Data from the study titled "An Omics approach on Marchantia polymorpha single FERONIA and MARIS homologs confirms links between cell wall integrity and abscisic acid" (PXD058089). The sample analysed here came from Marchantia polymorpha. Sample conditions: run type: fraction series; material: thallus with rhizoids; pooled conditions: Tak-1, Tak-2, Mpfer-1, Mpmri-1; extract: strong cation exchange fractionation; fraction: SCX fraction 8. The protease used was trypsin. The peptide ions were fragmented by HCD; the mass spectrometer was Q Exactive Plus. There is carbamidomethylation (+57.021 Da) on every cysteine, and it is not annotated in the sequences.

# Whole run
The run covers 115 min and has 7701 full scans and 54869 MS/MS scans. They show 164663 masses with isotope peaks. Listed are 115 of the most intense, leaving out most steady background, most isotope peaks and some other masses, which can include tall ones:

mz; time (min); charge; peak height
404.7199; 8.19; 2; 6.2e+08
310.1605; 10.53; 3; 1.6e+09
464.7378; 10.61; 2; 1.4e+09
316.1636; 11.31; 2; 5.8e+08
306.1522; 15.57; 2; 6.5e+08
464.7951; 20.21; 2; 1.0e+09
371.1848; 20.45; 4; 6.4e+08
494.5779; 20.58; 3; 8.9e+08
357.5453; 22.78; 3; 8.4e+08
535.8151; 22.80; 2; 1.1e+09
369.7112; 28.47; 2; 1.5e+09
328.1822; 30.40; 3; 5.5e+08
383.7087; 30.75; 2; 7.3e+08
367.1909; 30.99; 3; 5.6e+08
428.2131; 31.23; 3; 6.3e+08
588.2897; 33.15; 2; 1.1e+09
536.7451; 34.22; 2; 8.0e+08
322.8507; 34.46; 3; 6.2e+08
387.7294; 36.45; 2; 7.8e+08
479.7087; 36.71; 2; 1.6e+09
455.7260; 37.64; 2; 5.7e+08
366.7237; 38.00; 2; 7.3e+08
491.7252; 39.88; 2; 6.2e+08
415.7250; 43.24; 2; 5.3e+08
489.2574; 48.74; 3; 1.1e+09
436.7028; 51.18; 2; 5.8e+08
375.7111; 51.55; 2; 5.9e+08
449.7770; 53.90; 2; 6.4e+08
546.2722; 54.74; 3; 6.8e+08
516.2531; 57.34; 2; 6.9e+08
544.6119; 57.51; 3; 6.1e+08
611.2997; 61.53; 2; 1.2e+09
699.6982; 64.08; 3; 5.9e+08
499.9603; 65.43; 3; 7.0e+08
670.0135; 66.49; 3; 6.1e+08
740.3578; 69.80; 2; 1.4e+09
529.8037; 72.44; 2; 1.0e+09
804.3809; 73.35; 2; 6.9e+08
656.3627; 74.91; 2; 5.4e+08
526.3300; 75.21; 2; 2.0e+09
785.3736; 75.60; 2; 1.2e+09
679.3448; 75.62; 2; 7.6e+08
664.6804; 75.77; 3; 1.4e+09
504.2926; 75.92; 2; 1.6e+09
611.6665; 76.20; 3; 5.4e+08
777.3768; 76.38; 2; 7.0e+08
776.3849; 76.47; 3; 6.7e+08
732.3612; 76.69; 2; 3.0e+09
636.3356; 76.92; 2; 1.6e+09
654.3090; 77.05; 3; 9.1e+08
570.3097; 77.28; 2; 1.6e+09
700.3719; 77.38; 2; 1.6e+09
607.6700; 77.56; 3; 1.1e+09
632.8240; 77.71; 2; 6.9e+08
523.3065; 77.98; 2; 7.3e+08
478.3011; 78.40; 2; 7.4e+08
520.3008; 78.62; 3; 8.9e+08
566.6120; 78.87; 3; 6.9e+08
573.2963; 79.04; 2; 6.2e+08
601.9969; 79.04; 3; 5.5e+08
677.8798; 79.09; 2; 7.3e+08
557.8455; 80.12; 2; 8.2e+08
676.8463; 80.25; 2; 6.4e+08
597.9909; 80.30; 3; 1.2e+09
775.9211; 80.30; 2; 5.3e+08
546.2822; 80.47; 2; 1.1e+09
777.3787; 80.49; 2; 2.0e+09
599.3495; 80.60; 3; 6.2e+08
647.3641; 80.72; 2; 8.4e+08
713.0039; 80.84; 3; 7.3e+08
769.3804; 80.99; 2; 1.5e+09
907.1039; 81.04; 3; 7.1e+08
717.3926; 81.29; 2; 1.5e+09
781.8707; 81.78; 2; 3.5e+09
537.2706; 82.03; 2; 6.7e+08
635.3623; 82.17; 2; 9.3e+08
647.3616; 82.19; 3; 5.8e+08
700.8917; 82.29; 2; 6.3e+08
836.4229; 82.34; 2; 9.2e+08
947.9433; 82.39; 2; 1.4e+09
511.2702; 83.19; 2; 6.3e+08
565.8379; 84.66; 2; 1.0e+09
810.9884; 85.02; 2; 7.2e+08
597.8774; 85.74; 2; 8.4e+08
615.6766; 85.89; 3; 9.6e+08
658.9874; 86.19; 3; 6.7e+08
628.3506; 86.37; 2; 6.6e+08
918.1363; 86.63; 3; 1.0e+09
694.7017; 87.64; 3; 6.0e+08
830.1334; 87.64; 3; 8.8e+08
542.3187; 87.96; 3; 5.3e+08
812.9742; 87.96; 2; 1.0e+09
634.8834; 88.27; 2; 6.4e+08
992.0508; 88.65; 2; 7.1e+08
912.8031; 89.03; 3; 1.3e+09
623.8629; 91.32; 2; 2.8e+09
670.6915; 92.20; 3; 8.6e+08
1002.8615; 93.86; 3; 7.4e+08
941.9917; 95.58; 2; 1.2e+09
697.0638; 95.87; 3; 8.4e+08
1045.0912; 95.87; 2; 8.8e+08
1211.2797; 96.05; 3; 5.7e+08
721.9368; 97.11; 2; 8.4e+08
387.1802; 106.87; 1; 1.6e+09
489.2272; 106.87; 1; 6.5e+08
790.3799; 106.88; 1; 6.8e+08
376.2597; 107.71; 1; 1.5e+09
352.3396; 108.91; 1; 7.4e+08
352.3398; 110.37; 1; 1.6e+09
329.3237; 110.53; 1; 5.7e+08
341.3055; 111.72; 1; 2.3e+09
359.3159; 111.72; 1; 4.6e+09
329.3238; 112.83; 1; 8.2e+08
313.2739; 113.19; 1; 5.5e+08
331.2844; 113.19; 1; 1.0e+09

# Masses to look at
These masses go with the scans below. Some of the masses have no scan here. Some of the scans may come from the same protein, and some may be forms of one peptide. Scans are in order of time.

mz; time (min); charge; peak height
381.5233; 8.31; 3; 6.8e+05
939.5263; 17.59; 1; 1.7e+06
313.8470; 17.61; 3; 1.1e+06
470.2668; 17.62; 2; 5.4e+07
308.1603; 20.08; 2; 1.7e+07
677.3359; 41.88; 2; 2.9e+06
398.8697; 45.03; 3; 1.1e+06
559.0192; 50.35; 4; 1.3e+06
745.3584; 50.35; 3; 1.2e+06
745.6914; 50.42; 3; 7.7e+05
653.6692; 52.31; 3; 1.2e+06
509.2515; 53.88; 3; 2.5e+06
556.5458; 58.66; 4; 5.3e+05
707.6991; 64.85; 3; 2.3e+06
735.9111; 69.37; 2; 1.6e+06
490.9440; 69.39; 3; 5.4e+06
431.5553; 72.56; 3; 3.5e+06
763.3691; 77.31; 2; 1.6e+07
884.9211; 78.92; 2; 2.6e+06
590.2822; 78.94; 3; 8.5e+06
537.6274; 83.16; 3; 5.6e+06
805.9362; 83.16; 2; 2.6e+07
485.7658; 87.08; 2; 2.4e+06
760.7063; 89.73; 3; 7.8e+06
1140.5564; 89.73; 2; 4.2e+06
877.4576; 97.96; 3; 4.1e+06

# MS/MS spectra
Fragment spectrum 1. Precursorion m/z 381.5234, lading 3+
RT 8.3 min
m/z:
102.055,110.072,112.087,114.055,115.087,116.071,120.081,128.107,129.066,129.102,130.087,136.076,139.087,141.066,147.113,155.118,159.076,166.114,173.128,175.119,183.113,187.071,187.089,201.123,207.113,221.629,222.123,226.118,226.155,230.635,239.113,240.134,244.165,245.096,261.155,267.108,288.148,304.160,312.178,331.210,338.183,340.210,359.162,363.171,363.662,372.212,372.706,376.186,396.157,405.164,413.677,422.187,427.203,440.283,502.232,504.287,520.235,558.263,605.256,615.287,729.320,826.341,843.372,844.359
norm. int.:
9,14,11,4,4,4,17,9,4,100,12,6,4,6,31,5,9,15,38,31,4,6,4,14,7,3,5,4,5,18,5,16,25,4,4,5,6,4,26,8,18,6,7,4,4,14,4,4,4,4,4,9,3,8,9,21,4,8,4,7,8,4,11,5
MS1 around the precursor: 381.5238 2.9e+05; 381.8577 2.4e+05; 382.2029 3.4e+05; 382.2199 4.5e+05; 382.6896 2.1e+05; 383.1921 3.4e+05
Sequence: VTVNNSTDHR
Confidence: 0.99
Source protein: Trafficking protein particle complex subunit 13 (AXG93_2865s1020, A0A176W7Q9)
Peak annotations: immonium H (110.07) | immonium R-NH3 (112.09) | a2 (173.13) | y1 (175.12) | b2-H2O (183.11) | b2 (201.12) | y2 (312.18) | y7-NH3++ (413.68) | y7++ (422.19) | y3 (427.20) | y5 (615.29) | y6 (729.32) | y7-NH3 (826.34) | y7 (843.37)

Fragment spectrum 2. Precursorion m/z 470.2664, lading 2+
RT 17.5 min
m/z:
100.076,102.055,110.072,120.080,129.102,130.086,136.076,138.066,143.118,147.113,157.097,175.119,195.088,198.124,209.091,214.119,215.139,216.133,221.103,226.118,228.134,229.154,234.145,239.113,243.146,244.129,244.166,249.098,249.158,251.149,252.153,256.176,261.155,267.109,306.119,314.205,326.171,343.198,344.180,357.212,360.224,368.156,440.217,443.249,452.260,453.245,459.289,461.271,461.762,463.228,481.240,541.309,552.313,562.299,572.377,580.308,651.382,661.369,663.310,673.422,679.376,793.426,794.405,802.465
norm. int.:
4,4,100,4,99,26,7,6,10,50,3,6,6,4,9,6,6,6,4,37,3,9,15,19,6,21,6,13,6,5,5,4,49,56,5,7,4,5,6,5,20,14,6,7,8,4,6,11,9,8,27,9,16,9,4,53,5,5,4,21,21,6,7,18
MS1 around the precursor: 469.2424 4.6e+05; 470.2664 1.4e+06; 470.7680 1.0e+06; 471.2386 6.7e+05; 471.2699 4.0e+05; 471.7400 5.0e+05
Sequence: HETLVVNK
Confidence: 0.99
Source protein: Puromycin-sensitive aminopeptidase (MARPO_0042s0035, A0A2R6X1M0)
Peak annotations: immonium E (102.06) | immonium H (110.07) | y1-H2O (129.10) | y1-NH3 (130.09) | y1 (147.11) | internal VN (214.12) | internal TL (215.14) | a2 (239.11) | y2-H2O (243.15) | y2-NH3 (244.13) | b2-H2O (249.10) | y2 (261.16) | b2 (267.11) | internal TLV (314.21) | internal ETL-H2O (326.17) | y3-NH3 (343.20) | internal ETL (344.18) | y3 (360.22) | b3 (368.16) | internal ETLV (443.25) | a4 (453.25) | y4 (459.29) | b4-H2O (463.23) | b4 (481.24) | a5 (552.31) | b5-H2O (562.30) | y5 (572.38) | b5 (580.31) | a6 (651.38) | b6-H2O (661.37) | y6 (673.42) | b6 (679.38) | b7 (793.43) | y7 (802.47)

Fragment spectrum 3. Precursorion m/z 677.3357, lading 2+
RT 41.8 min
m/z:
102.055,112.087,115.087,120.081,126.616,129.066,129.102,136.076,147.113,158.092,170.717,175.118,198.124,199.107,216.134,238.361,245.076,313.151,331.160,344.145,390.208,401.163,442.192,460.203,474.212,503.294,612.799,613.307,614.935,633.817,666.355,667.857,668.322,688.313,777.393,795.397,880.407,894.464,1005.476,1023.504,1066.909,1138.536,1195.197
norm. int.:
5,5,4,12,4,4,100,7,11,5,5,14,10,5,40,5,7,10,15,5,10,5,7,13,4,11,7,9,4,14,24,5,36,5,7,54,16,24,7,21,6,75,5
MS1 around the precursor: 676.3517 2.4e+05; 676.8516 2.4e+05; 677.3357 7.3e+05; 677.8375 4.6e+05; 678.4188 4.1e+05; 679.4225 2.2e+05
Sequence: unknown

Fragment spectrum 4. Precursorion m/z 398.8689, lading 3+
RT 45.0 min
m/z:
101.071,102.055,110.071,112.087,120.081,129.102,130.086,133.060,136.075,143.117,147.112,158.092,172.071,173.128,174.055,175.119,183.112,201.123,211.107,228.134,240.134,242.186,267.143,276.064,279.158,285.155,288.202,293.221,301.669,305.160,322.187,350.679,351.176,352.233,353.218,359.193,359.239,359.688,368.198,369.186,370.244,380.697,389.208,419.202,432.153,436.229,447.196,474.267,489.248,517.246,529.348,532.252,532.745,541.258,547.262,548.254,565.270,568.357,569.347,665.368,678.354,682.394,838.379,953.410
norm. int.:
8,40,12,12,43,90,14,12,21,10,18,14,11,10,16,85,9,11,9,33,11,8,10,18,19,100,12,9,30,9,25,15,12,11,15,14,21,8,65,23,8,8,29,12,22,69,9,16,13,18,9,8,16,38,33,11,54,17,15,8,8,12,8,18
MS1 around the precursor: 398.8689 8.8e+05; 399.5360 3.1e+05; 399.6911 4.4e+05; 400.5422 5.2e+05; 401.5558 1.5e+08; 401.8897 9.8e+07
Sequence: IKDCLENFR
Confidence: 0.99
Source protein: Golgi apparatus protein 1 (MARPO_0133s0036, A0A2R6W7Q9)
Peak annotations: immonium E (102.06) | immonium R-NH3 (112.09) | immonium F (120.08) | y1-NH3 (158.09) | y1 (175.12) | b2 (242.19) | y2-NH3 (305.16) | y2 (322.19) | y3-NH3 (419.20) | y3 (436.23) | a4 (489.25) | b4 (517.25) | y8-H2O++ (532.25) | y8-NH3++ (532.75) | y8++ (541.26) | y4-H2O (547.26) | y4 (565.27) | y5 (678.35) | y6 (838.38) | y7 (953.41)

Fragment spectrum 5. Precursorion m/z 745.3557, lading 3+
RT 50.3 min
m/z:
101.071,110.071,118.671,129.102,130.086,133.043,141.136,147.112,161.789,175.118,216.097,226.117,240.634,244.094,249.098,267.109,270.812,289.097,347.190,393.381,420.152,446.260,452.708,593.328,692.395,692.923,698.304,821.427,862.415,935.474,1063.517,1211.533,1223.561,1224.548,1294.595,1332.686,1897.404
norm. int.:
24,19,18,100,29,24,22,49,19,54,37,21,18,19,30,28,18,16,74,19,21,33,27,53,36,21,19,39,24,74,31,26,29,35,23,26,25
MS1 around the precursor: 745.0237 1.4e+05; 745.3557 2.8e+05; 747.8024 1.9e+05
Sequence: EHKDTLSQACQNEVFVAEK at M+1
Confidence: 0.98
Source protein: Golgi apparatus protein 1 (MARPO_0133s0036, A0A2R6W7Q9)
Peak annotations: immonium Q (101.07) | immonium H (110.07) | y1-H2O (129.10) | y1-NH3 (130.09) | immonium C(cam) (133.04) | y1 (147.11) | internal SQ (216.10) | b2-H2O (249.10) | b2 (267.11) | internal CQ (289.10) | y3 (347.19) | y4 (446.26) | y5 (593.33) | y6 (692.40) | b12-NH3++ (698.30) | y7 (821.43) | y15++ (862.42) | y8 (935.47) | y9 (1063.52) | y10 (1223.56) | y11 (1294.60)

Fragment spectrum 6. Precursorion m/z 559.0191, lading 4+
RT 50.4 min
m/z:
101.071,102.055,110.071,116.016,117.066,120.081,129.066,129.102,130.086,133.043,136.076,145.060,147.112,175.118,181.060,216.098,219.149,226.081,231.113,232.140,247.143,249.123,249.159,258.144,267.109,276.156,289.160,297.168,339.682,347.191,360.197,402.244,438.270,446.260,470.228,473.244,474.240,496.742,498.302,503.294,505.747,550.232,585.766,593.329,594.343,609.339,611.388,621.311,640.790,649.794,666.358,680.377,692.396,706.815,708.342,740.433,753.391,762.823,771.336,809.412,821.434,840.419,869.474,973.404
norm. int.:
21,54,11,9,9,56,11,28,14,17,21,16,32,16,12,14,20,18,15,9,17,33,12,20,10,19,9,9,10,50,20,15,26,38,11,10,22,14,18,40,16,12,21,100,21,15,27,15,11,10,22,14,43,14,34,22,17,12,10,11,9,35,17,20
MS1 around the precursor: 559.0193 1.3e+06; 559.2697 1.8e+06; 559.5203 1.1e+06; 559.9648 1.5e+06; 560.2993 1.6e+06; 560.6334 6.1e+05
Sequence: EHKDTLSQACQNEVFVAEK
Confidence: 0.99
Source protein: Golgi apparatus protein 1 (MARPO_0133s0036, A0A2R6W7Q9)
Peak annotations: immonium Q (101.07) | a1 (102.06) | immonium H (110.07) | immonium F (120.08) | y1-H2O (129.10) | y1-NH3 (130.09) | immonium C(cam) (133.04) | y1 (147.11) | internal SQ (216.10) | internal VF-CO (219.15) | internal VF (247.14) | y2-H2O (258.14) | b2 (267.11) | y2 (276.16) | y5++ (297.17) | y3 (347.19) | y4 (446.26) | b8++ (470.23) | b9-H2O++ (496.74) | b9++ (505.75) | b10++ (585.77) | y5 (593.33) | b11-H2O++ (640.79) | b11++ (649.79) | y6 (692.40) | b12++ (706.82) | b13-NH3++ (762.82) | b13++ (771.34) | y7 (821.43)
Likely interfering peptide: RIEVLEEEAGNPPPK/3 at m/z 559.96, with y4 (438.27) | b4 (498.30) | y6 (609.34) | b5 (611.39) | b6 (740.43) | y8 (809.41) | b7 (869.47)

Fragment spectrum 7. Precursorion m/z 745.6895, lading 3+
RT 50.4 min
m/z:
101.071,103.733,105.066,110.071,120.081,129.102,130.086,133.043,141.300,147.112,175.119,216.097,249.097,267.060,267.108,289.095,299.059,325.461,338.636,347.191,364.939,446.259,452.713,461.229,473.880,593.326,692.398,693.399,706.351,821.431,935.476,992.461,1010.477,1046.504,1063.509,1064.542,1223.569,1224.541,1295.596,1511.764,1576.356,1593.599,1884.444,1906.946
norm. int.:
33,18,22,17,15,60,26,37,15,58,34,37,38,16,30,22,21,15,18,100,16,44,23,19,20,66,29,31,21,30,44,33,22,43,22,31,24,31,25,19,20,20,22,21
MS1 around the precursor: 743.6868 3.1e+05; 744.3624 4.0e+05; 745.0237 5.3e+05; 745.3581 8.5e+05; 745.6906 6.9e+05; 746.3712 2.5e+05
Sequence: EHKDTLSQACQNEVFVAEK at M+2
Confidence: 0.95
Source protein: Golgi apparatus protein 1 (MARPO_0133s0036, A0A2R6W7Q9)
Peak annotations: immonium Q (101.07) | immonium H (110.07) | immonium F (120.08) | y1-H2O (129.10) | y1-NH3 (130.09) | immonium C(cam) (133.04) | y1 (147.11) | internal SQ (216.10) | b2-H2O (249.10) | b2 (267.11) | internal CQ (289.10) | y3 (347.19) | y4 (446.26) | b8-H2O++ (461.23) | y5 (593.33) | y6 (692.40) | y6 iso1 (693.40) | b6-H2O (706.35) | y7 (821.43) | y8 (935.48) | b9 (1010.48) | y9-NH3 (1046.50) | y10 (1223.57)

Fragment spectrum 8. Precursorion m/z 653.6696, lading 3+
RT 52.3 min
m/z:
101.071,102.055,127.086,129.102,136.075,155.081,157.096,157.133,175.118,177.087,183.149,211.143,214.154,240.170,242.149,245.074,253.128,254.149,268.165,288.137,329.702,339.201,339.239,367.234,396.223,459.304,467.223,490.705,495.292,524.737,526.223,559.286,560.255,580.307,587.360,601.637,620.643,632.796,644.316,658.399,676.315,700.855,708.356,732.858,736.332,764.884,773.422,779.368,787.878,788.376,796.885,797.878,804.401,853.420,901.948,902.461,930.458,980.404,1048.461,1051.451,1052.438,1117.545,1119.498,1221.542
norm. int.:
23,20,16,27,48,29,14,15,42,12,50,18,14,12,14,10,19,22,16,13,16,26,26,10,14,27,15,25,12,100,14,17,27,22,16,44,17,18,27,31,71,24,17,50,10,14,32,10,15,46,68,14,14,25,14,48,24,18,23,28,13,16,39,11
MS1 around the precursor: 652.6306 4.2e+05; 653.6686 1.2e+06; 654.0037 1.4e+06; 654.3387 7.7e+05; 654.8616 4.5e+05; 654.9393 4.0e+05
Sequence: VGPLQISM(ox)SQEDAQGVKR
Confidence: 0.99
Source protein: Trafficking protein particle complex subunit 13 (AXG93_2865s1020, A0A176W7Q9)
Peak annotations: immonium Q (101.07) | immonium E (102.06) | internal GP-CO (127.09) | a2 (129.10) | internal GP (155.08) | b2 (157.10) | y1 (175.12) | internal PL-CO (183.15) | internal PL (211.14) | internal LQ-CO (214.15) | internal LQ (242.15) | internal ED (245.07) | b3 (254.15) | internal GPL (268.17) | y6++ (329.70) | internal PLQ (339.20) | a4 (339.24) | b4 (367.23) | internal GPLQ (396.22) | y4 (459.30) | b5 (495.29) | y10++ (559.29) | y5 (587.36) | y16+++ (601.64) | y17+++ (620.64) | y11++ (632.80) | y12-CH4SO++ (644.32) | y6 (658.40) | y12++ (676.32) | y13-CH4SO++ (700.86) | y13++ (732.86) | y14-CH4SO++ (764.88) | y7 (773.42) | y14-H2O++ (787.88) | y14-NH3++ (788.38) | y14++ (796.89) | y15++ (853.42) | y16++ (901.95) | y8 (902.46) | y17++ (930.46) | y10 (1117.55)

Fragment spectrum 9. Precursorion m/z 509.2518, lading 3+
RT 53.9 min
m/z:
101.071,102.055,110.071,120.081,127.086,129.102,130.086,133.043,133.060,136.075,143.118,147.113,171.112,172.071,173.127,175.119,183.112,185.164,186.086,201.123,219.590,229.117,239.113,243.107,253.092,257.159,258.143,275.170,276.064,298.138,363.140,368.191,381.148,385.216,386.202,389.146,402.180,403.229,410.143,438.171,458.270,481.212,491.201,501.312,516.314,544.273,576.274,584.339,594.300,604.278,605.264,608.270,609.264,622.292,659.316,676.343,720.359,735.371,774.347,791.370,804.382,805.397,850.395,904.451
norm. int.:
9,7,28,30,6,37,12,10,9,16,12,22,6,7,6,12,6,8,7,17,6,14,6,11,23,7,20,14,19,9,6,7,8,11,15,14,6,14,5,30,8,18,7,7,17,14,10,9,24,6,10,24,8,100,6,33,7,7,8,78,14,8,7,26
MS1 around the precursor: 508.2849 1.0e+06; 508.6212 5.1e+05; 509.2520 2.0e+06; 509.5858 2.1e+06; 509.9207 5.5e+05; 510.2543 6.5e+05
Sequence: HDQGAIIDCLQQK
Confidence: 0.99
Source protein: Golgi apparatus protein 1 (MARPO_0133s0036, A0A2R6W7Q9)
Peak annotations: immonium Q (101.07) | immonium H (110.07) | y1-H2O (129.10) | y1-NH3 (130.09) | immonium C(cam) (133.04) | y1 (147.11) | internal QG (186.09) | internal ID-CO (201.12) | b4++ (219.59) | internal ID (229.12) | b2 (253.09) | y2-H2O (257.16) | y2-NH3 (258.14) | y2 (275.17) | internal DC (276.06) | b3-H2O (363.14) | b7++ (368.19) | b3 (381.15) | y3-H2O (385.22) | y3-NH3 (386.20) | internal IDC (389.15) | internal CLQ (402.18) | y3 (403.23) | b4 (438.17) | b5-H2O (491.20) | y4 (516.31) | a6 (594.30) | b6-H2O (604.28) | b6-NH3 (605.26) | b6 (622.29) | y5-NH3 (659.32) | y5 (676.34) | b7 (735.37) | y6-NH3 (774.35) | y6 (791.37) | b8 (850.40) | y7 (904.45)

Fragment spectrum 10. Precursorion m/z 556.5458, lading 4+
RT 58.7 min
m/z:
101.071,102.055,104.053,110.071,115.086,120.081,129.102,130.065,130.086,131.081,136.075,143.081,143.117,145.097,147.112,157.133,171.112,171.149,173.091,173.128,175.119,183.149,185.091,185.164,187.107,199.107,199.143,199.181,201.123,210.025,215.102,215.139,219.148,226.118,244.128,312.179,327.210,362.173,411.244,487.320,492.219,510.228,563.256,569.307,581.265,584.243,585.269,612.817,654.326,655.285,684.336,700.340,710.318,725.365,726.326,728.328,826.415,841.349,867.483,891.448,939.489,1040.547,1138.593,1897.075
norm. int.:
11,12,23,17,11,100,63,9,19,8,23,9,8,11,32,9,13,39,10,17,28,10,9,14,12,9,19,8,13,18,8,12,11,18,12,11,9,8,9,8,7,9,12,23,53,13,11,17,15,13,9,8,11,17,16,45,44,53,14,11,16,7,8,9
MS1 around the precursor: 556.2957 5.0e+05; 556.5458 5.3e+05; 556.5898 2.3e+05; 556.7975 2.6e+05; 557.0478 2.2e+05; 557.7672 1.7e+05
Sequence: unidentified
Several fragments fit a peptide of similar m/z: HEAATAFVDAANCYK/3 at m/z 556.59, with y1 (147.11) | b5 (510.23) | b6 (581.27) | y5 (655.29) | y6 (726.33) | y7 (841.35)

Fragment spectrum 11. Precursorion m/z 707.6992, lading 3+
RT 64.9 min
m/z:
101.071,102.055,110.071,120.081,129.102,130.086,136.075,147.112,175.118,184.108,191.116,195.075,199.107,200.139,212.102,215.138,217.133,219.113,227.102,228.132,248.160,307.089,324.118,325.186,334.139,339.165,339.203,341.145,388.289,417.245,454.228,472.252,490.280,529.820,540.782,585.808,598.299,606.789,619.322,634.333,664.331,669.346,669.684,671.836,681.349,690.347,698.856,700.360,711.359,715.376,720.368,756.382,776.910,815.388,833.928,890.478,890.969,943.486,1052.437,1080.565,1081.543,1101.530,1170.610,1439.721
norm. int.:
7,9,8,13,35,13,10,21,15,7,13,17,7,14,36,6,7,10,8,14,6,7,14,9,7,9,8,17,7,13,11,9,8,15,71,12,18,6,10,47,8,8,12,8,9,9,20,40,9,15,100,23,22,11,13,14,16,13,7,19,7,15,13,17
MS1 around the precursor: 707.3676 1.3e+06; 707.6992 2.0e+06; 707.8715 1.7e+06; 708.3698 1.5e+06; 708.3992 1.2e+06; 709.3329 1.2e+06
Sequence: NPELNIPLQTACHEDLKK at M+1
Confidence: 0.99
Source protein: Golgi apparatus protein 1 (MARPO_0133s0036, A0A2R6W7Q9)
Peak annotations: immonium Q (101.07) | immonium E (102.06) | immonium H (110.07) | y1-H2O (129.10) | y1-NH3 (130.09) | y1 (147.11) | a2 (184.11) | b2-NH3 (195.08) | b2 (212.10) | b3-NH3 (324.12) | internal NIP (325.19) | internal PLQ (339.20) | b3 (341.15) | y3 (388.29) | b4 (454.23) | y10-NH3++ (606.79) | b6-NH3 (664.33) | y17+++ (669.35) | y17+++ iso1 (669.68) | y11++ (671.84) | b6 (681.35) | y12-H2O++ (711.36) | y12++ (720.37) | y13++ (776.91) | y14++ (833.93) | y15++ (890.48) | y9 (1101.53) | y12 (1439.72)

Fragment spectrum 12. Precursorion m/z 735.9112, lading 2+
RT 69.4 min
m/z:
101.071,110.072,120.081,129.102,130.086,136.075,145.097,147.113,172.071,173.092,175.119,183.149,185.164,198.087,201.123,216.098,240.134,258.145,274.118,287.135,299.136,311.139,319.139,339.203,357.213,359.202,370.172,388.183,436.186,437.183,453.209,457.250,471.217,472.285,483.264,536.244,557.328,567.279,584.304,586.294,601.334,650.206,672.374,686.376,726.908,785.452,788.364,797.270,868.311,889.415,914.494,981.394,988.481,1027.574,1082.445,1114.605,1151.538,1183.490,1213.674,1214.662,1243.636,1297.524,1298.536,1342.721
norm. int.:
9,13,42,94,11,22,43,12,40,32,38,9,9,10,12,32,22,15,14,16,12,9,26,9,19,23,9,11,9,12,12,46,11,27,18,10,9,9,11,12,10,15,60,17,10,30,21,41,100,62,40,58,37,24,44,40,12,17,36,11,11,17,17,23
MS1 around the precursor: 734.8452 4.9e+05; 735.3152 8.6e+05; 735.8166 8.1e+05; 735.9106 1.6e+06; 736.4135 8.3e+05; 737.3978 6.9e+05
Sequence: KEVSLEIAELPSR
Confidence: 0.99
Source protein: Trafficking protein particle complex subunit 13 (AXG93_2865s1020, A0A176W7Q9)
Peak annotations: y1 (175.12) | b2-H2O (240.13) | b2 (258.15) | b3-H2O (339.20) | b3 (357.21) | y3 (359.20) | y4 (472.29) | b5 (557.33) | y5-NH3 (584.30) | y5 (601.33) | y6 (672.37) | b6 (686.38) | prec-H2O++ (726.91) | y7 (785.45) | y8 (914.49) | y9 (1027.57) | y10 (1114.61) | y11 (1213.67) | y12 (1342.72)

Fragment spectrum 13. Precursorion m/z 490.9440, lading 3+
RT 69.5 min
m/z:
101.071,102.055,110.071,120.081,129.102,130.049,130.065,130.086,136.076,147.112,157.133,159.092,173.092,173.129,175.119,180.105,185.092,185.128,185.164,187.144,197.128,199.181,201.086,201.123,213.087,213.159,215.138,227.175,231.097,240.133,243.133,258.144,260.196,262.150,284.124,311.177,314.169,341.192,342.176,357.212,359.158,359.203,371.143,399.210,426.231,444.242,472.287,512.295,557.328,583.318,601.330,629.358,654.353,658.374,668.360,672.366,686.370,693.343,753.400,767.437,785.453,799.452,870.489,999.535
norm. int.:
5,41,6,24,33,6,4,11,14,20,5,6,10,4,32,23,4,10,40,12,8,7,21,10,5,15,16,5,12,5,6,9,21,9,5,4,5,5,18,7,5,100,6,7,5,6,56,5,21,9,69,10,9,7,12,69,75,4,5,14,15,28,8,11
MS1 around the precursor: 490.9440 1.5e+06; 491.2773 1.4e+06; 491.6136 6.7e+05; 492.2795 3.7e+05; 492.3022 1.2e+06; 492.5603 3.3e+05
Same neutral mass as scan 12, at another charge and at about the same time. The peaks in common include scan 12's b5, b6, y1, y3, y4, y5, y6 and y7.
Sequence: KEVSLEIAELPSR
Confidence: 0.99
Source protein: Trafficking protein particle complex subunit 13 (AXG93_2865s1020, A0A176W7Q9)
Peak annotations: immonium E (102.06) | internal IA-CO (157.13) | internal AE-CO (173.09) | internal SL-CO (173.13) | y1 (175.12) | y3++ (180.11) | internal PS (185.09) | internal IA (185.13) | internal AE (201.09) | internal SL (201.12) | internal LE-CO (215.14) | b2-H2O (240.13) | internal LE (243.13) | b2 (258.14) | y2 (262.15) | internal EIA (314.17) | y3-H2O (341.19) | y3-NH3 (342.18) | b3 (357.21) | y3 (359.20) | b4-H2O (426.23) | b4 (444.24) | y4 (472.29) | b5 (557.33) | y5-H2O (583.32) | y5 (601.33) | y6-H2O (654.35) | a6 (658.37) | b6-H2O (668.36) | y6 (672.37) | b6 (686.37) | y7-H2O (767.44) | y7 (785.45) | b7 (799.45) | b8 (870.49) | b9 (999.54)

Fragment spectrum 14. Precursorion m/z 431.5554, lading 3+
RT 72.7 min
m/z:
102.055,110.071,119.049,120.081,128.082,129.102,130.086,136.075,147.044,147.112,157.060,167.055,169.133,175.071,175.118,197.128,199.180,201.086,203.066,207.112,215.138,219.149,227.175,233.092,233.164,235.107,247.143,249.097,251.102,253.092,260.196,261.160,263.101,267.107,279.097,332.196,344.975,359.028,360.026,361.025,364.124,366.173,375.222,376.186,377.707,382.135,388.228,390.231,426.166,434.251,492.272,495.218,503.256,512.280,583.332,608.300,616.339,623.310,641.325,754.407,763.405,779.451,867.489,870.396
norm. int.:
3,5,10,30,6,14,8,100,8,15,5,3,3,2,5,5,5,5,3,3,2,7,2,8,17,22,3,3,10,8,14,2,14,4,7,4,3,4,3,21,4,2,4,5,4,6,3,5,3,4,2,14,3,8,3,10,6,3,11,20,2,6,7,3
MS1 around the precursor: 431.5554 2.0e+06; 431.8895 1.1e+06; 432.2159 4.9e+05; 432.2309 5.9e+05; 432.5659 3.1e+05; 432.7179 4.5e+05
Sequence: YDFIIEHDIK
Confidence: 0.99
Source protein: Trafficking protein particle complex subunit 13 (AXG93_2865s1020, A0A176W7Q9)
Peak annotations: immonium E (102.06) | immonium H (110.07) | immonium F (120.08) | y1-H2O (129.10) | y1-NH3 (130.09) | immonium Y (136.08) | y1 (147.11) | internal II-CO (199.18) | internal II (227.18) | internal FI-CO (233.16) | internal DF-CO (235.11) | internal EH-H2O (249.10) | a2 (251.10) | internal HD (253.09) | y2 (260.20) | internal FI (261.16) | internal DF (263.10) | internal EH (267.11) | b2 (279.10) | internal EHD-H2O (364.12) | internal HDI (366.17) | y3 (375.22) | internal DFI (376.19) | y6++ (377.71) | internal EHD (382.14) | b3 (426.17) | y7++ (434.25) | internal IEHD (495.22) | y4 (512.28) | y5-H2O (623.31) | y5 (641.33) | y6 (754.41) | y7 (867.49)

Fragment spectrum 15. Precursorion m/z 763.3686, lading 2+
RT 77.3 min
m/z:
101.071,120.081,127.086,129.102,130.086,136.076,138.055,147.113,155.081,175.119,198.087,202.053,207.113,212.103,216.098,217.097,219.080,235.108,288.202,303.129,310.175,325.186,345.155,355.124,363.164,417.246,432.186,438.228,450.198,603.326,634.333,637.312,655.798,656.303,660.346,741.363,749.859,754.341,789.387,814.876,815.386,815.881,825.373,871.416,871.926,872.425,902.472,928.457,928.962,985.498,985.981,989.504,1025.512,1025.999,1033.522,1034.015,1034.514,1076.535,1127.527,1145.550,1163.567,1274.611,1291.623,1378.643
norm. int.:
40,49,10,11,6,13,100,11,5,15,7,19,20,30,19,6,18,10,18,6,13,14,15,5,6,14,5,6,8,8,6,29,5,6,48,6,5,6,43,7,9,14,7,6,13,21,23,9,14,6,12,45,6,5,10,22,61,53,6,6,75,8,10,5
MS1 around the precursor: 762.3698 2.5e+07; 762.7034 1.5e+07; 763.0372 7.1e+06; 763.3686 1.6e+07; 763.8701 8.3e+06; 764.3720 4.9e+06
Sequence: FSQSSSLEGWELR
Confidence: 0.99
Source protein: NAD(P)-binding domain-containing protein (Mp_3g04800, A0AAF6AXH3)
Peak annotations: immonium Q (101.07) | immonium F (120.08) | y1 (175.12) | internal SQ-H2O (198.09) | a2 (207.11) | internal SQ (216.10) | b2-H2O (217.10) | b2 (235.11) | y2 (288.20) | internal SQS (303.13) | b3-H2O (345.16) | b3 (363.16) | y3 (417.25) | b4-H2O (432.19) | b4 (450.20) | y4 (603.33) | y11-H2O++ (637.31) | y5 (660.35) | y6 (789.39) | y7 (902.47) | y8 (989.50) | y9 (1076.54) | y10-H2O (1145.55) | y10 (1163.57) | y11 (1291.62)

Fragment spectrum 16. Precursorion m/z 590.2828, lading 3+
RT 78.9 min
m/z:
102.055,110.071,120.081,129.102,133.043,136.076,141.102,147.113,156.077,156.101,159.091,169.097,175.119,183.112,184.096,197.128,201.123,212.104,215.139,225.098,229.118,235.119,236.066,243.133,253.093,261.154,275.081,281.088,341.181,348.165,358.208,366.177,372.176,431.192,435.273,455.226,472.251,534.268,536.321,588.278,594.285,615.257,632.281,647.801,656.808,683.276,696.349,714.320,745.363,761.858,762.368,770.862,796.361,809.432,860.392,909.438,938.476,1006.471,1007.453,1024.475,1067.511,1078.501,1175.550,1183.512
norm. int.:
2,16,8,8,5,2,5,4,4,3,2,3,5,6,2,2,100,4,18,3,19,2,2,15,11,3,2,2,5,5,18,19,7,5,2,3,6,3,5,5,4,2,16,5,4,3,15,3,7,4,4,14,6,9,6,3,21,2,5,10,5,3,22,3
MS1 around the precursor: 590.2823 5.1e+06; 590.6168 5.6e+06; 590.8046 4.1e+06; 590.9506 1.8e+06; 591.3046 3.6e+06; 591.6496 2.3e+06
Sequence: DLLDHPAFDICNPNK
Confidence: 0.99
Source protein: Puromycin-sensitive aminopeptidase (MARPO_0042s0035, A0A2R6X1M0)
Peak annotations: immonium H (110.07) | immonium F (120.08) | y1-H2O (129.10) | immonium C(cam) (133.04) | internal PA-CO (141.10) | y1 (147.11) | internal PA (169.10) | a2 (201.12) | internal NP (212.10) | internal DH-CO (225.10) | b2 (229.12) | internal HP (235.12) | internal DH (253.09) | y2 (261.15) | internal CN (275.08) | y3-NH3 (341.18) | y3 (358.21) | internal LDH (366.18) | internal PAFD (431.19) | b8++ (455.23) | y4 (472.25) | y10++ (588.28) | b5 (594.29) | y5-NH3 (615.26) | y5 (632.28) | y11-H2O++ (647.80) | y11++ (656.81) | y12++ (714.32) | y6 (745.36) | y13-H2O++ (761.86) | y13++ (770.86) | y7 (860.39) | b8 (909.44) | y8 (1007.45) | b9 (1024.48) | y9 (1078.50) | y10 (1175.55)

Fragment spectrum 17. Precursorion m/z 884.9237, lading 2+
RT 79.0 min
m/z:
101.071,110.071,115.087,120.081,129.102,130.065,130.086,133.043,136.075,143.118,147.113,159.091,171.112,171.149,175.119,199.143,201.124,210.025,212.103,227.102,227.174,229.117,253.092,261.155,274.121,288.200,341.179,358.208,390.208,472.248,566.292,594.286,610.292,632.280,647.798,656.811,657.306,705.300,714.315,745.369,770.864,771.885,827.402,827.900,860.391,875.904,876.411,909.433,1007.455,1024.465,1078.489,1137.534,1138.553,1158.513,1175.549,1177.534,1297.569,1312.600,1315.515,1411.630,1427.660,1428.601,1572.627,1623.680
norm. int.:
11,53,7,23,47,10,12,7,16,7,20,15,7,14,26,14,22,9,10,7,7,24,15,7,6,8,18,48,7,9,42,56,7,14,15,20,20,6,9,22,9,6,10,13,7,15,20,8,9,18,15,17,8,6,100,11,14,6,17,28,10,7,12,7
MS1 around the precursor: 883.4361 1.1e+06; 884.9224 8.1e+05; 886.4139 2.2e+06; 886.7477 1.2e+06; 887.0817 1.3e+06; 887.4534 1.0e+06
The same neutral mass as scan 16, in a different charge state and at about the same time. Shared peaks include that scan's y6, y7, y8, y9, y10, y11++, y12++ and y13++.
Sequence: DLLDHPAFDICNPNK
Confidence: 0.99
Source protein: Puromycin-sensitive aminopeptidase (MARPO_0042s0035, A0A2R6X1M0)
Peak annotations: immonium H (110.07) | immonium F (120.08) | y1-H2O (129.10) | y1-NH3 (130.09) | immonium C(cam) (133.04) | y1 (147.11) | a2 (201.12) | internal NP (212.10) | internal LL (227.17) | b2 (229.12) | internal DH (253.09) | y2 (261.16) | internal IC (274.12) | y3-NH3 (341.18) | y3 (358.21) | y4 (472.25) | a5 (566.29) | b5 (594.29) | y5 (632.28) | y11-H2O++ (647.80) | y11++ (656.81) | y12++ (714.32) | y6 (745.37) | y13++ (770.86) | y14++ (827.40) | y14++ iso1 (827.90) | y7 (860.39) | prec-H2O++ (875.90) | prec-NH3++ (876.41) | b8 (909.43) | y8 (1007.46) | b9 (1024.47) | y9 (1078.49) | y10-NH3 (1158.51) | y10 (1175.55) | b11 (1297.57) | y11 (1312.60) | b12 (1411.63)

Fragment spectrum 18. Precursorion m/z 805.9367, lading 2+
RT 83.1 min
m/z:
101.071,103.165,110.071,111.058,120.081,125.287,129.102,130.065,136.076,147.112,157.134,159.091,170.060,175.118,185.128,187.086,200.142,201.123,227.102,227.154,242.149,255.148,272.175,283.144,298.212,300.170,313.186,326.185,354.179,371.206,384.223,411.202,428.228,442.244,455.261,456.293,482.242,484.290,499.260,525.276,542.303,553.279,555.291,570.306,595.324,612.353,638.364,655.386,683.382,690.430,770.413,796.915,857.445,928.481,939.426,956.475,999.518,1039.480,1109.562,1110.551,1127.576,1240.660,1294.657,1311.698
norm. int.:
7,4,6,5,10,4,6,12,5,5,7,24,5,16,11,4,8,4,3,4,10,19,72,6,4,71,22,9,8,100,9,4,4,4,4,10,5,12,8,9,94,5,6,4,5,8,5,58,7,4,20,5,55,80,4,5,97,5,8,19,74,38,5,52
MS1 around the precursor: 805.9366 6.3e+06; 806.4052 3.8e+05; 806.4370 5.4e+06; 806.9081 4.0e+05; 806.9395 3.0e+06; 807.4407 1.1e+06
Sequence: WLALQAASDIPGNVR
Confidence: 0.99
Source protein: Puromycin-sensitive aminopeptidase (MARPO_0042s0035, A0A2R6X1M0)
Peak annotations: immonium Q (101.07) | internal LA-CO (157.13) | immonium W (159.09) | y1 (175.12) | internal LA (185.13) | internal LQ (242.15) | a2 (272.18) | internal LAL (298.21) | b2 (300.17) | internal ALQ (313.19) | b3 (371.21) | internal ALQA (384.22) | y4-NH3 (428.23) | a4 (456.29) | b4 (484.29) | y5-NH3 (525.28) | y5 (542.30) | y11-H2O++ (555.29) | b5-NH3 (595.32) | b5 (612.35) | y6-NH3 (638.36) | y6 (655.39) | b6 (683.38) | y7 (770.41) | y8 (857.45) | y9 (928.48) | b9 (956.48) | y10 (999.52) | y11-H2O (1109.56) | y11-NH3 (1110.55) | y11 (1127.58) | y12 (1240.66) | y13 (1311.70)

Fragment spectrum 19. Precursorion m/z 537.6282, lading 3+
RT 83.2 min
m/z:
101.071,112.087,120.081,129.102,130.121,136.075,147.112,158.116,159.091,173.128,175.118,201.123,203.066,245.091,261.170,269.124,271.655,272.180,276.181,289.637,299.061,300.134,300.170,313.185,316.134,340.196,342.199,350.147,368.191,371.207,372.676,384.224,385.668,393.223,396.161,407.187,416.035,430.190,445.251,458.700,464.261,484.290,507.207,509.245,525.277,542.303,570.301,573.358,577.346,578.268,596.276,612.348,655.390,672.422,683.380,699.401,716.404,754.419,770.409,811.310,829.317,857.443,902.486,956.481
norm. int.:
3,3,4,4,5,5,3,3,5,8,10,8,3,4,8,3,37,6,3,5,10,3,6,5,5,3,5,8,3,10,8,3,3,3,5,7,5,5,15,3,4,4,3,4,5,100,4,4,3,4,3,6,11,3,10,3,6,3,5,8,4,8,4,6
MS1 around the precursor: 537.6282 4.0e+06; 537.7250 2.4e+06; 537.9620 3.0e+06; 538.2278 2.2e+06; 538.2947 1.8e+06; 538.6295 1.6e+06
Same neutral mass as scan 18, at another charge and at about the same time. The peaks in common include that scan's b5, b6, b9, y1, y5, y6, y7 and y8.
Sequence: WLALQAASDIPGNVR
Confidence: 0.99
Source protein: Puromycin-sensitive aminopeptidase (MARPO_0042s0035, A0A2R6X1M0)
Peak annotations: immonium Q (101.07) | immonium R-NH3 (112.09) | immonium W (159.09) | y1 (175.12) | internal SD (203.07) | internal PGN (269.12) | y5++ (271.66) | b2 (300.17) | internal ALQ (313.19) | internal PGNV (368.19) | b3 (371.21) | internal ALQA (384.22) | y4 (445.25) | b4 (484.29) | y5-NH3 (525.28) | y5 (542.30) | b5 (612.35) | y6 (655.39) | b6 (683.38) | b7 (754.42) | y7 (770.41) | y8 (857.44) | b9 (956.48)

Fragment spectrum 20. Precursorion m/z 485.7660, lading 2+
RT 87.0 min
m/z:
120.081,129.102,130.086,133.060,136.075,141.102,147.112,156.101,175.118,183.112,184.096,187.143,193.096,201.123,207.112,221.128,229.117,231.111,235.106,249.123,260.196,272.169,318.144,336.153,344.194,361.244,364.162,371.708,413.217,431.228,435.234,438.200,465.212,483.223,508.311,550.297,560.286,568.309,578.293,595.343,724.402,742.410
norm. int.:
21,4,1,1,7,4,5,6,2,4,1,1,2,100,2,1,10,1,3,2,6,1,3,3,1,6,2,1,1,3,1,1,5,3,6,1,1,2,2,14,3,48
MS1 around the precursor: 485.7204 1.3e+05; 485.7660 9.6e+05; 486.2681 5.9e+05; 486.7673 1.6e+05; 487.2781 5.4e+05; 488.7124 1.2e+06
Sequence: DIFSFTLK
Confidence: 0.99
Source protein: Golgi apparatus protein 1 (MARPO_0133s0036, A0A2R6W7Q9)
Peak annotations: immonium F (120.08) | y1-H2O (129.10) | y1-NH3 (130.09) | y1 (147.11) | a2 (201.12) | internal FS-CO (207.11) | internal FT-CO (221.13) | b2 (229.12) | internal FT-H2O (231.11) | internal FS (235.11) | internal FT (249.12) | y2 (260.20) | internal SFT-H2O (318.14) | internal SFT (336.15) | y3 (361.24) | y6++ (371.71) | internal FSFT (483.22) | y4 (508.31) | y5 (595.34) | y6-H2O (724.40) | y6 (742.41)

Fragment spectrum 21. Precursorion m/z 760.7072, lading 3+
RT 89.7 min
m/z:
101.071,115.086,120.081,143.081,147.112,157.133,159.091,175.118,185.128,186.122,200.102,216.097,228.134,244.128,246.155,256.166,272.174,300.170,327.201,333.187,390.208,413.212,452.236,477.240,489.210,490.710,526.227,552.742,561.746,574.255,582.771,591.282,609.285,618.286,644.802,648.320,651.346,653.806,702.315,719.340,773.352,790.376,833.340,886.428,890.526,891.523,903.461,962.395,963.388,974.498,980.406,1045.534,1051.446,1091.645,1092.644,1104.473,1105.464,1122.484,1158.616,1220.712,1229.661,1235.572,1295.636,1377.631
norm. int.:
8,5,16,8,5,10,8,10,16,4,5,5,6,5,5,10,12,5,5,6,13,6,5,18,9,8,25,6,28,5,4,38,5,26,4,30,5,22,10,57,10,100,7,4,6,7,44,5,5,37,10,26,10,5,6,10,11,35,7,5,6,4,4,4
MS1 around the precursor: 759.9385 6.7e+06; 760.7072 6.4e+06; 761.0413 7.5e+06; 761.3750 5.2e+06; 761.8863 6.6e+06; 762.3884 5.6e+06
Sequence: AATNMTDQFAALAAIAQNSGSAR
Confidence: 0.99
Source protein: Puromycin-sensitive aminopeptidase (MARPO_0042s0035, A0A2R6X1M0)
Peak annotations: immonium Q (101.07) | a2 (115.09) | immonium F (120.08) | b2 (143.08) | internal AL-CO (157.13) | y1 (175.12) | internal AL (185.13) | internal AQ (200.10) | internal TN (216.10) | b3 (244.13) | y2 (246.16) | internal AAL (256.17) | internal AALA (327.20) | y3 (333.19) | y4 (390.21) | y9++ (452.24) | y5 (477.24) | b5 (489.21) | y6-NH3 (574.26) | y6 (591.28) | y7-NH3 (702.32) | y7 (719.34) | y8-NH3 (773.35) | y8 (790.38) | b8 (833.34) | y9-NH3 (886.43) | y9 (903.46) | b9-H2O (962.40) | b9-NH3 (963.39) | y10 (974.50) | b9 (980.41) | y11 (1045.53) | b10 (1051.45) | b11-H2O (1104.47) | b11-NH3 (1105.46) | b11 (1122.48) | y12 (1158.62) | y13 (1229.66) | b12 (1235.57) | b14 (1377.63)

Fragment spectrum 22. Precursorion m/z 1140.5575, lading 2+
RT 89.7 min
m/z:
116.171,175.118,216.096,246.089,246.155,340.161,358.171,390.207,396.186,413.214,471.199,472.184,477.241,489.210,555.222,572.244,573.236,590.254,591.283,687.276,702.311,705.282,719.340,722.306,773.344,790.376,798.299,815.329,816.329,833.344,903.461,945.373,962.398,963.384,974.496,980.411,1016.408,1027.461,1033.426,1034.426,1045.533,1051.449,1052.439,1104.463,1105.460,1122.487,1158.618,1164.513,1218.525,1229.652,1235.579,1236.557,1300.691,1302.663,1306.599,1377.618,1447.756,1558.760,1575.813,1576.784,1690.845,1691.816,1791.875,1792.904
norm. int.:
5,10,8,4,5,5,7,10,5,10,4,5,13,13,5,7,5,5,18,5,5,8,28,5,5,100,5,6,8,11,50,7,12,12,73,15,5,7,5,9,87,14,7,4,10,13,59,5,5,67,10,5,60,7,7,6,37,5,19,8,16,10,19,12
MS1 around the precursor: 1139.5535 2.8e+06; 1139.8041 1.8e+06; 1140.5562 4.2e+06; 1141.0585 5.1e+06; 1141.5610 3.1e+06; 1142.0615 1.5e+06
Same neutral mass as scan 21, in a different charge state and at about the same time. The peaks in common include scan 21's y6, y7, y8, y9, y10, y11, y12 and y13.
Sequence: AATNMTDQFAALAAIAQNSGSAR
Confidence: 0.99
Source protein: Puromycin-sensitive aminopeptidase (MARPO_0042s0035, A0A2R6X1M0)
Peak annotations: y1 (175.12) | internal TN (216.10) | internal NM (246.09) | y2 (246.16) | b4-H2O (340.16) | b4 (358.17) | y4 (390.21) | b5-H2O (471.20) | b5-NH3 (472.18) | y5 (477.24) | b5 (489.21) | b6-H2O (572.24) | b6-NH3 (573.24) | b6 (590.25) | y6 (591.28) | b7-H2O (687.28) | y7-NH3 (702.31) | b7 (705.28) | y7 (719.34) | y8-NH3 (773.34) | y8 (790.38) | b8-H2O (815.33) | b8 (833.34) | y9 (903.46) | b9-H2O (962.40) | b9-NH3 (963.38) | y10 (974.50) | b9 (980.41) | b10-H2O (1033.43) | b10-NH3 (1034.43) | y11 (1045.53) | b10 (1051.45) | b11-H2O (1104.46) | b11-NH3 (1105.46) | b11 (1122.49) | y12 (1158.62) | y13 (1229.65) | b12 (1235.58) | y14 (1300.69) | b13 (1306.60) | y15 (1447.76) | y16 (1575.81) | y17 (1690.85) | y18 (1791.88)

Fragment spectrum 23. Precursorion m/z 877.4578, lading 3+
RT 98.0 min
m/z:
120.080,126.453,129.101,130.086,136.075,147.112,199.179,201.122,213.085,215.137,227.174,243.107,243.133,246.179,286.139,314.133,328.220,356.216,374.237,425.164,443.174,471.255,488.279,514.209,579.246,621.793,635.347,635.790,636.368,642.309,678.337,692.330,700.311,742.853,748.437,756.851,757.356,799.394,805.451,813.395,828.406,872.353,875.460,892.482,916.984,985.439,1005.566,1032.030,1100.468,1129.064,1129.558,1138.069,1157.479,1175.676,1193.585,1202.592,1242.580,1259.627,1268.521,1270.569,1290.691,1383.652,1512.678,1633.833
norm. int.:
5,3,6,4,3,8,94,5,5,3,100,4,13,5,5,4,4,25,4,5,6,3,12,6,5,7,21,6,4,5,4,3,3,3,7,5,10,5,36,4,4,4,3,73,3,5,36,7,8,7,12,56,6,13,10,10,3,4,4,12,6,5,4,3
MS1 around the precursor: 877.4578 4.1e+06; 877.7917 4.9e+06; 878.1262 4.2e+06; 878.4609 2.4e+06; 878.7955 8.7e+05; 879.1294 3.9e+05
Sequence: ILEPDTEAKDDLDGLLSGLFNQVK
Confidence: 0.99
Source protein: Trafficking protein particle complex subunit 13 (AXG93_2865s1020, A0A176W7Q9)
Peak annotations: immonium F (120.08) | y1-H2O (129.10) | y1-NH3 (130.09) | y1 (147.11) | a2 (199.18) | internal LS (201.12) | internal PD (213.09) | internal LE-CO (215.14) | b2 (227.17) | internal NQ (243.11) | internal LE (243.13) | y2 (246.18) | internal LDG (286.14) | internal PDT (314.13) | a3 (328.22) | b3 (356.22) | y3 (374.24) | internal EPDT (443.17) | y4-NH3 (471.26) | y4 (488.28) | internal PDTEA (514.21) | y5 (635.35) | internal PDTEAK (642.31) | y6 (748.44) | b14++ (756.85) | y7 (805.45) | b15++ (813.40) | y8-NH3 (875.46) | y8 (892.48) | y17++ (916.98) | y9 (1005.57) | y19++ (1032.03) | b21++ (1129.06) | y21-NH3++ (1129.56) | y21++ (1138.07) | y11 (1175.68) | y22-H2O++ (1193.59) | y22++ (1202.59) | y12 (1290.69) | y15 (1633.83)

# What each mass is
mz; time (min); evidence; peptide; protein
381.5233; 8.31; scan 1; VTVNNSTDHR; Trafficking protein particle complex subunit 13 (A0A176W7Q9)
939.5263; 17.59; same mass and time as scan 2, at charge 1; HETLVVNK; Puromycin-sensitive aminopeptidase (A0A2R6X1M0)
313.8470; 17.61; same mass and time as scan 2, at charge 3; HETLVVNK; Puromycin-sensitive aminopeptidase (A0A2R6X1M0)
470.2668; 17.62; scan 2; HETLVVNK; Puromycin-sensitive aminopeptidase (A0A2R6X1M0)
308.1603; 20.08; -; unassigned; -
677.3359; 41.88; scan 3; unassigned; -
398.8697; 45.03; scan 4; IKDCLENFR; Golgi apparatus protein 1 (A0A2R6W7Q9)
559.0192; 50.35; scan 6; EHKDTLSQACQNEVFVAEK; Golgi apparatus protein 1 (A0A2R6W7Q9)
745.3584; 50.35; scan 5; EHKDTLSQACQNEVFVAEK at M+1; Golgi apparatus protein 1 (A0A2R6W7Q9)
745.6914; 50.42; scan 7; EHKDTLSQACQNEVFVAEK at M+2; Golgi apparatus protein 1 (A0A2R6W7Q9)
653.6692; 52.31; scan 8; VGPLQISM(ox)SQEDAQGVKR; Trafficking protein particle complex subunit 13 (A0A176W7Q9)
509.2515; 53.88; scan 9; HDQGAIIDCLQQK; Golgi apparatus protein 1 (A0A2R6W7Q9)
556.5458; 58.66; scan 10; unassigned; -
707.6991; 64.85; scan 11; NPELNIPLQTACHEDLKK at M+1; Golgi apparatus protein 1 (A0A2R6W7Q9)
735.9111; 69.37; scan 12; KEVSLEIAELPSR; Trafficking protein particle complex subunit 13 (A0A176W7Q9)
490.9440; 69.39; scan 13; KEVSLEIAELPSR; Trafficking protein particle complex subunit 13 (A0A176W7Q9)
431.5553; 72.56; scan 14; YDFIIEHDIK; Trafficking protein particle complex subunit 13 (A0A176W7Q9)
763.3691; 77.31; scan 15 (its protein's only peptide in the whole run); FSQSSSLEGWELR; NAD(P)-binding domain-containing protein (A0AAF6AXH3) (rests on one peptide)
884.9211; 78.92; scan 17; DLLDHPAFDICNPNK; Puromycin-sensitive aminopeptidase (A0A2R6X1M0)
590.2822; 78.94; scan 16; DLLDHPAFDICNPNK; Puromycin-sensitive aminopeptidase (A0A2R6X1M0)
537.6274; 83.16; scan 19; WLALQAASDIPGNVR; Puromycin-sensitive aminopeptidase (A0A2R6X1M0)
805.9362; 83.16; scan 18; WLALQAASDIPGNVR; Puromycin-sensitive aminopeptidase (A0A2R6X1M0)
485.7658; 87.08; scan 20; DIFSFTLK; Golgi apparatus protein 1 (A0A2R6W7Q9)
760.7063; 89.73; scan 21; AATNMTDQFAALAAIAQNSGSAR; Puromycin-sensitive aminopeptidase (A0A2R6X1M0)
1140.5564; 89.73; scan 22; AATNMTDQFAALAAIAQNSGSAR; Puromycin-sensitive aminopeptidase (A0A2R6X1M0)
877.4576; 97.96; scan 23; ILEPDTEAKDDLDGLLSGLFNQVK; Trafficking protein particle complex subunit 13 (A0A176W7Q9)

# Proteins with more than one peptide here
- Scans 1, 8, 12, 13, 14 and 23: 5 peptides of Trafficking protein particle complex subunit 13 (AXG93_2865s1020, A0A176W7Q9). These scans cover residues 134-143, 222-245, 308-320 and 331-358 of its 450 residues.
- Scans 2, 16, 17, 18, 19, 21 and 22: 4 peptides of Puromycin-sensitive aminopeptidase (MARPO_0042s0035, A0A2R6X1M0). These scans cover residues 826-848, 861-883 and 887-901 of its 990 residues.
- Scans 4, 5, 6, 7, 9, 11 and 20: 5 peptides of Golgi apparatus protein 1 (MARPO_0133s0036, A0A2R6W7Q9). These scans cover residues 164-182, 274-282, 451-463, 541-548 and 552-569 of its 867 residues.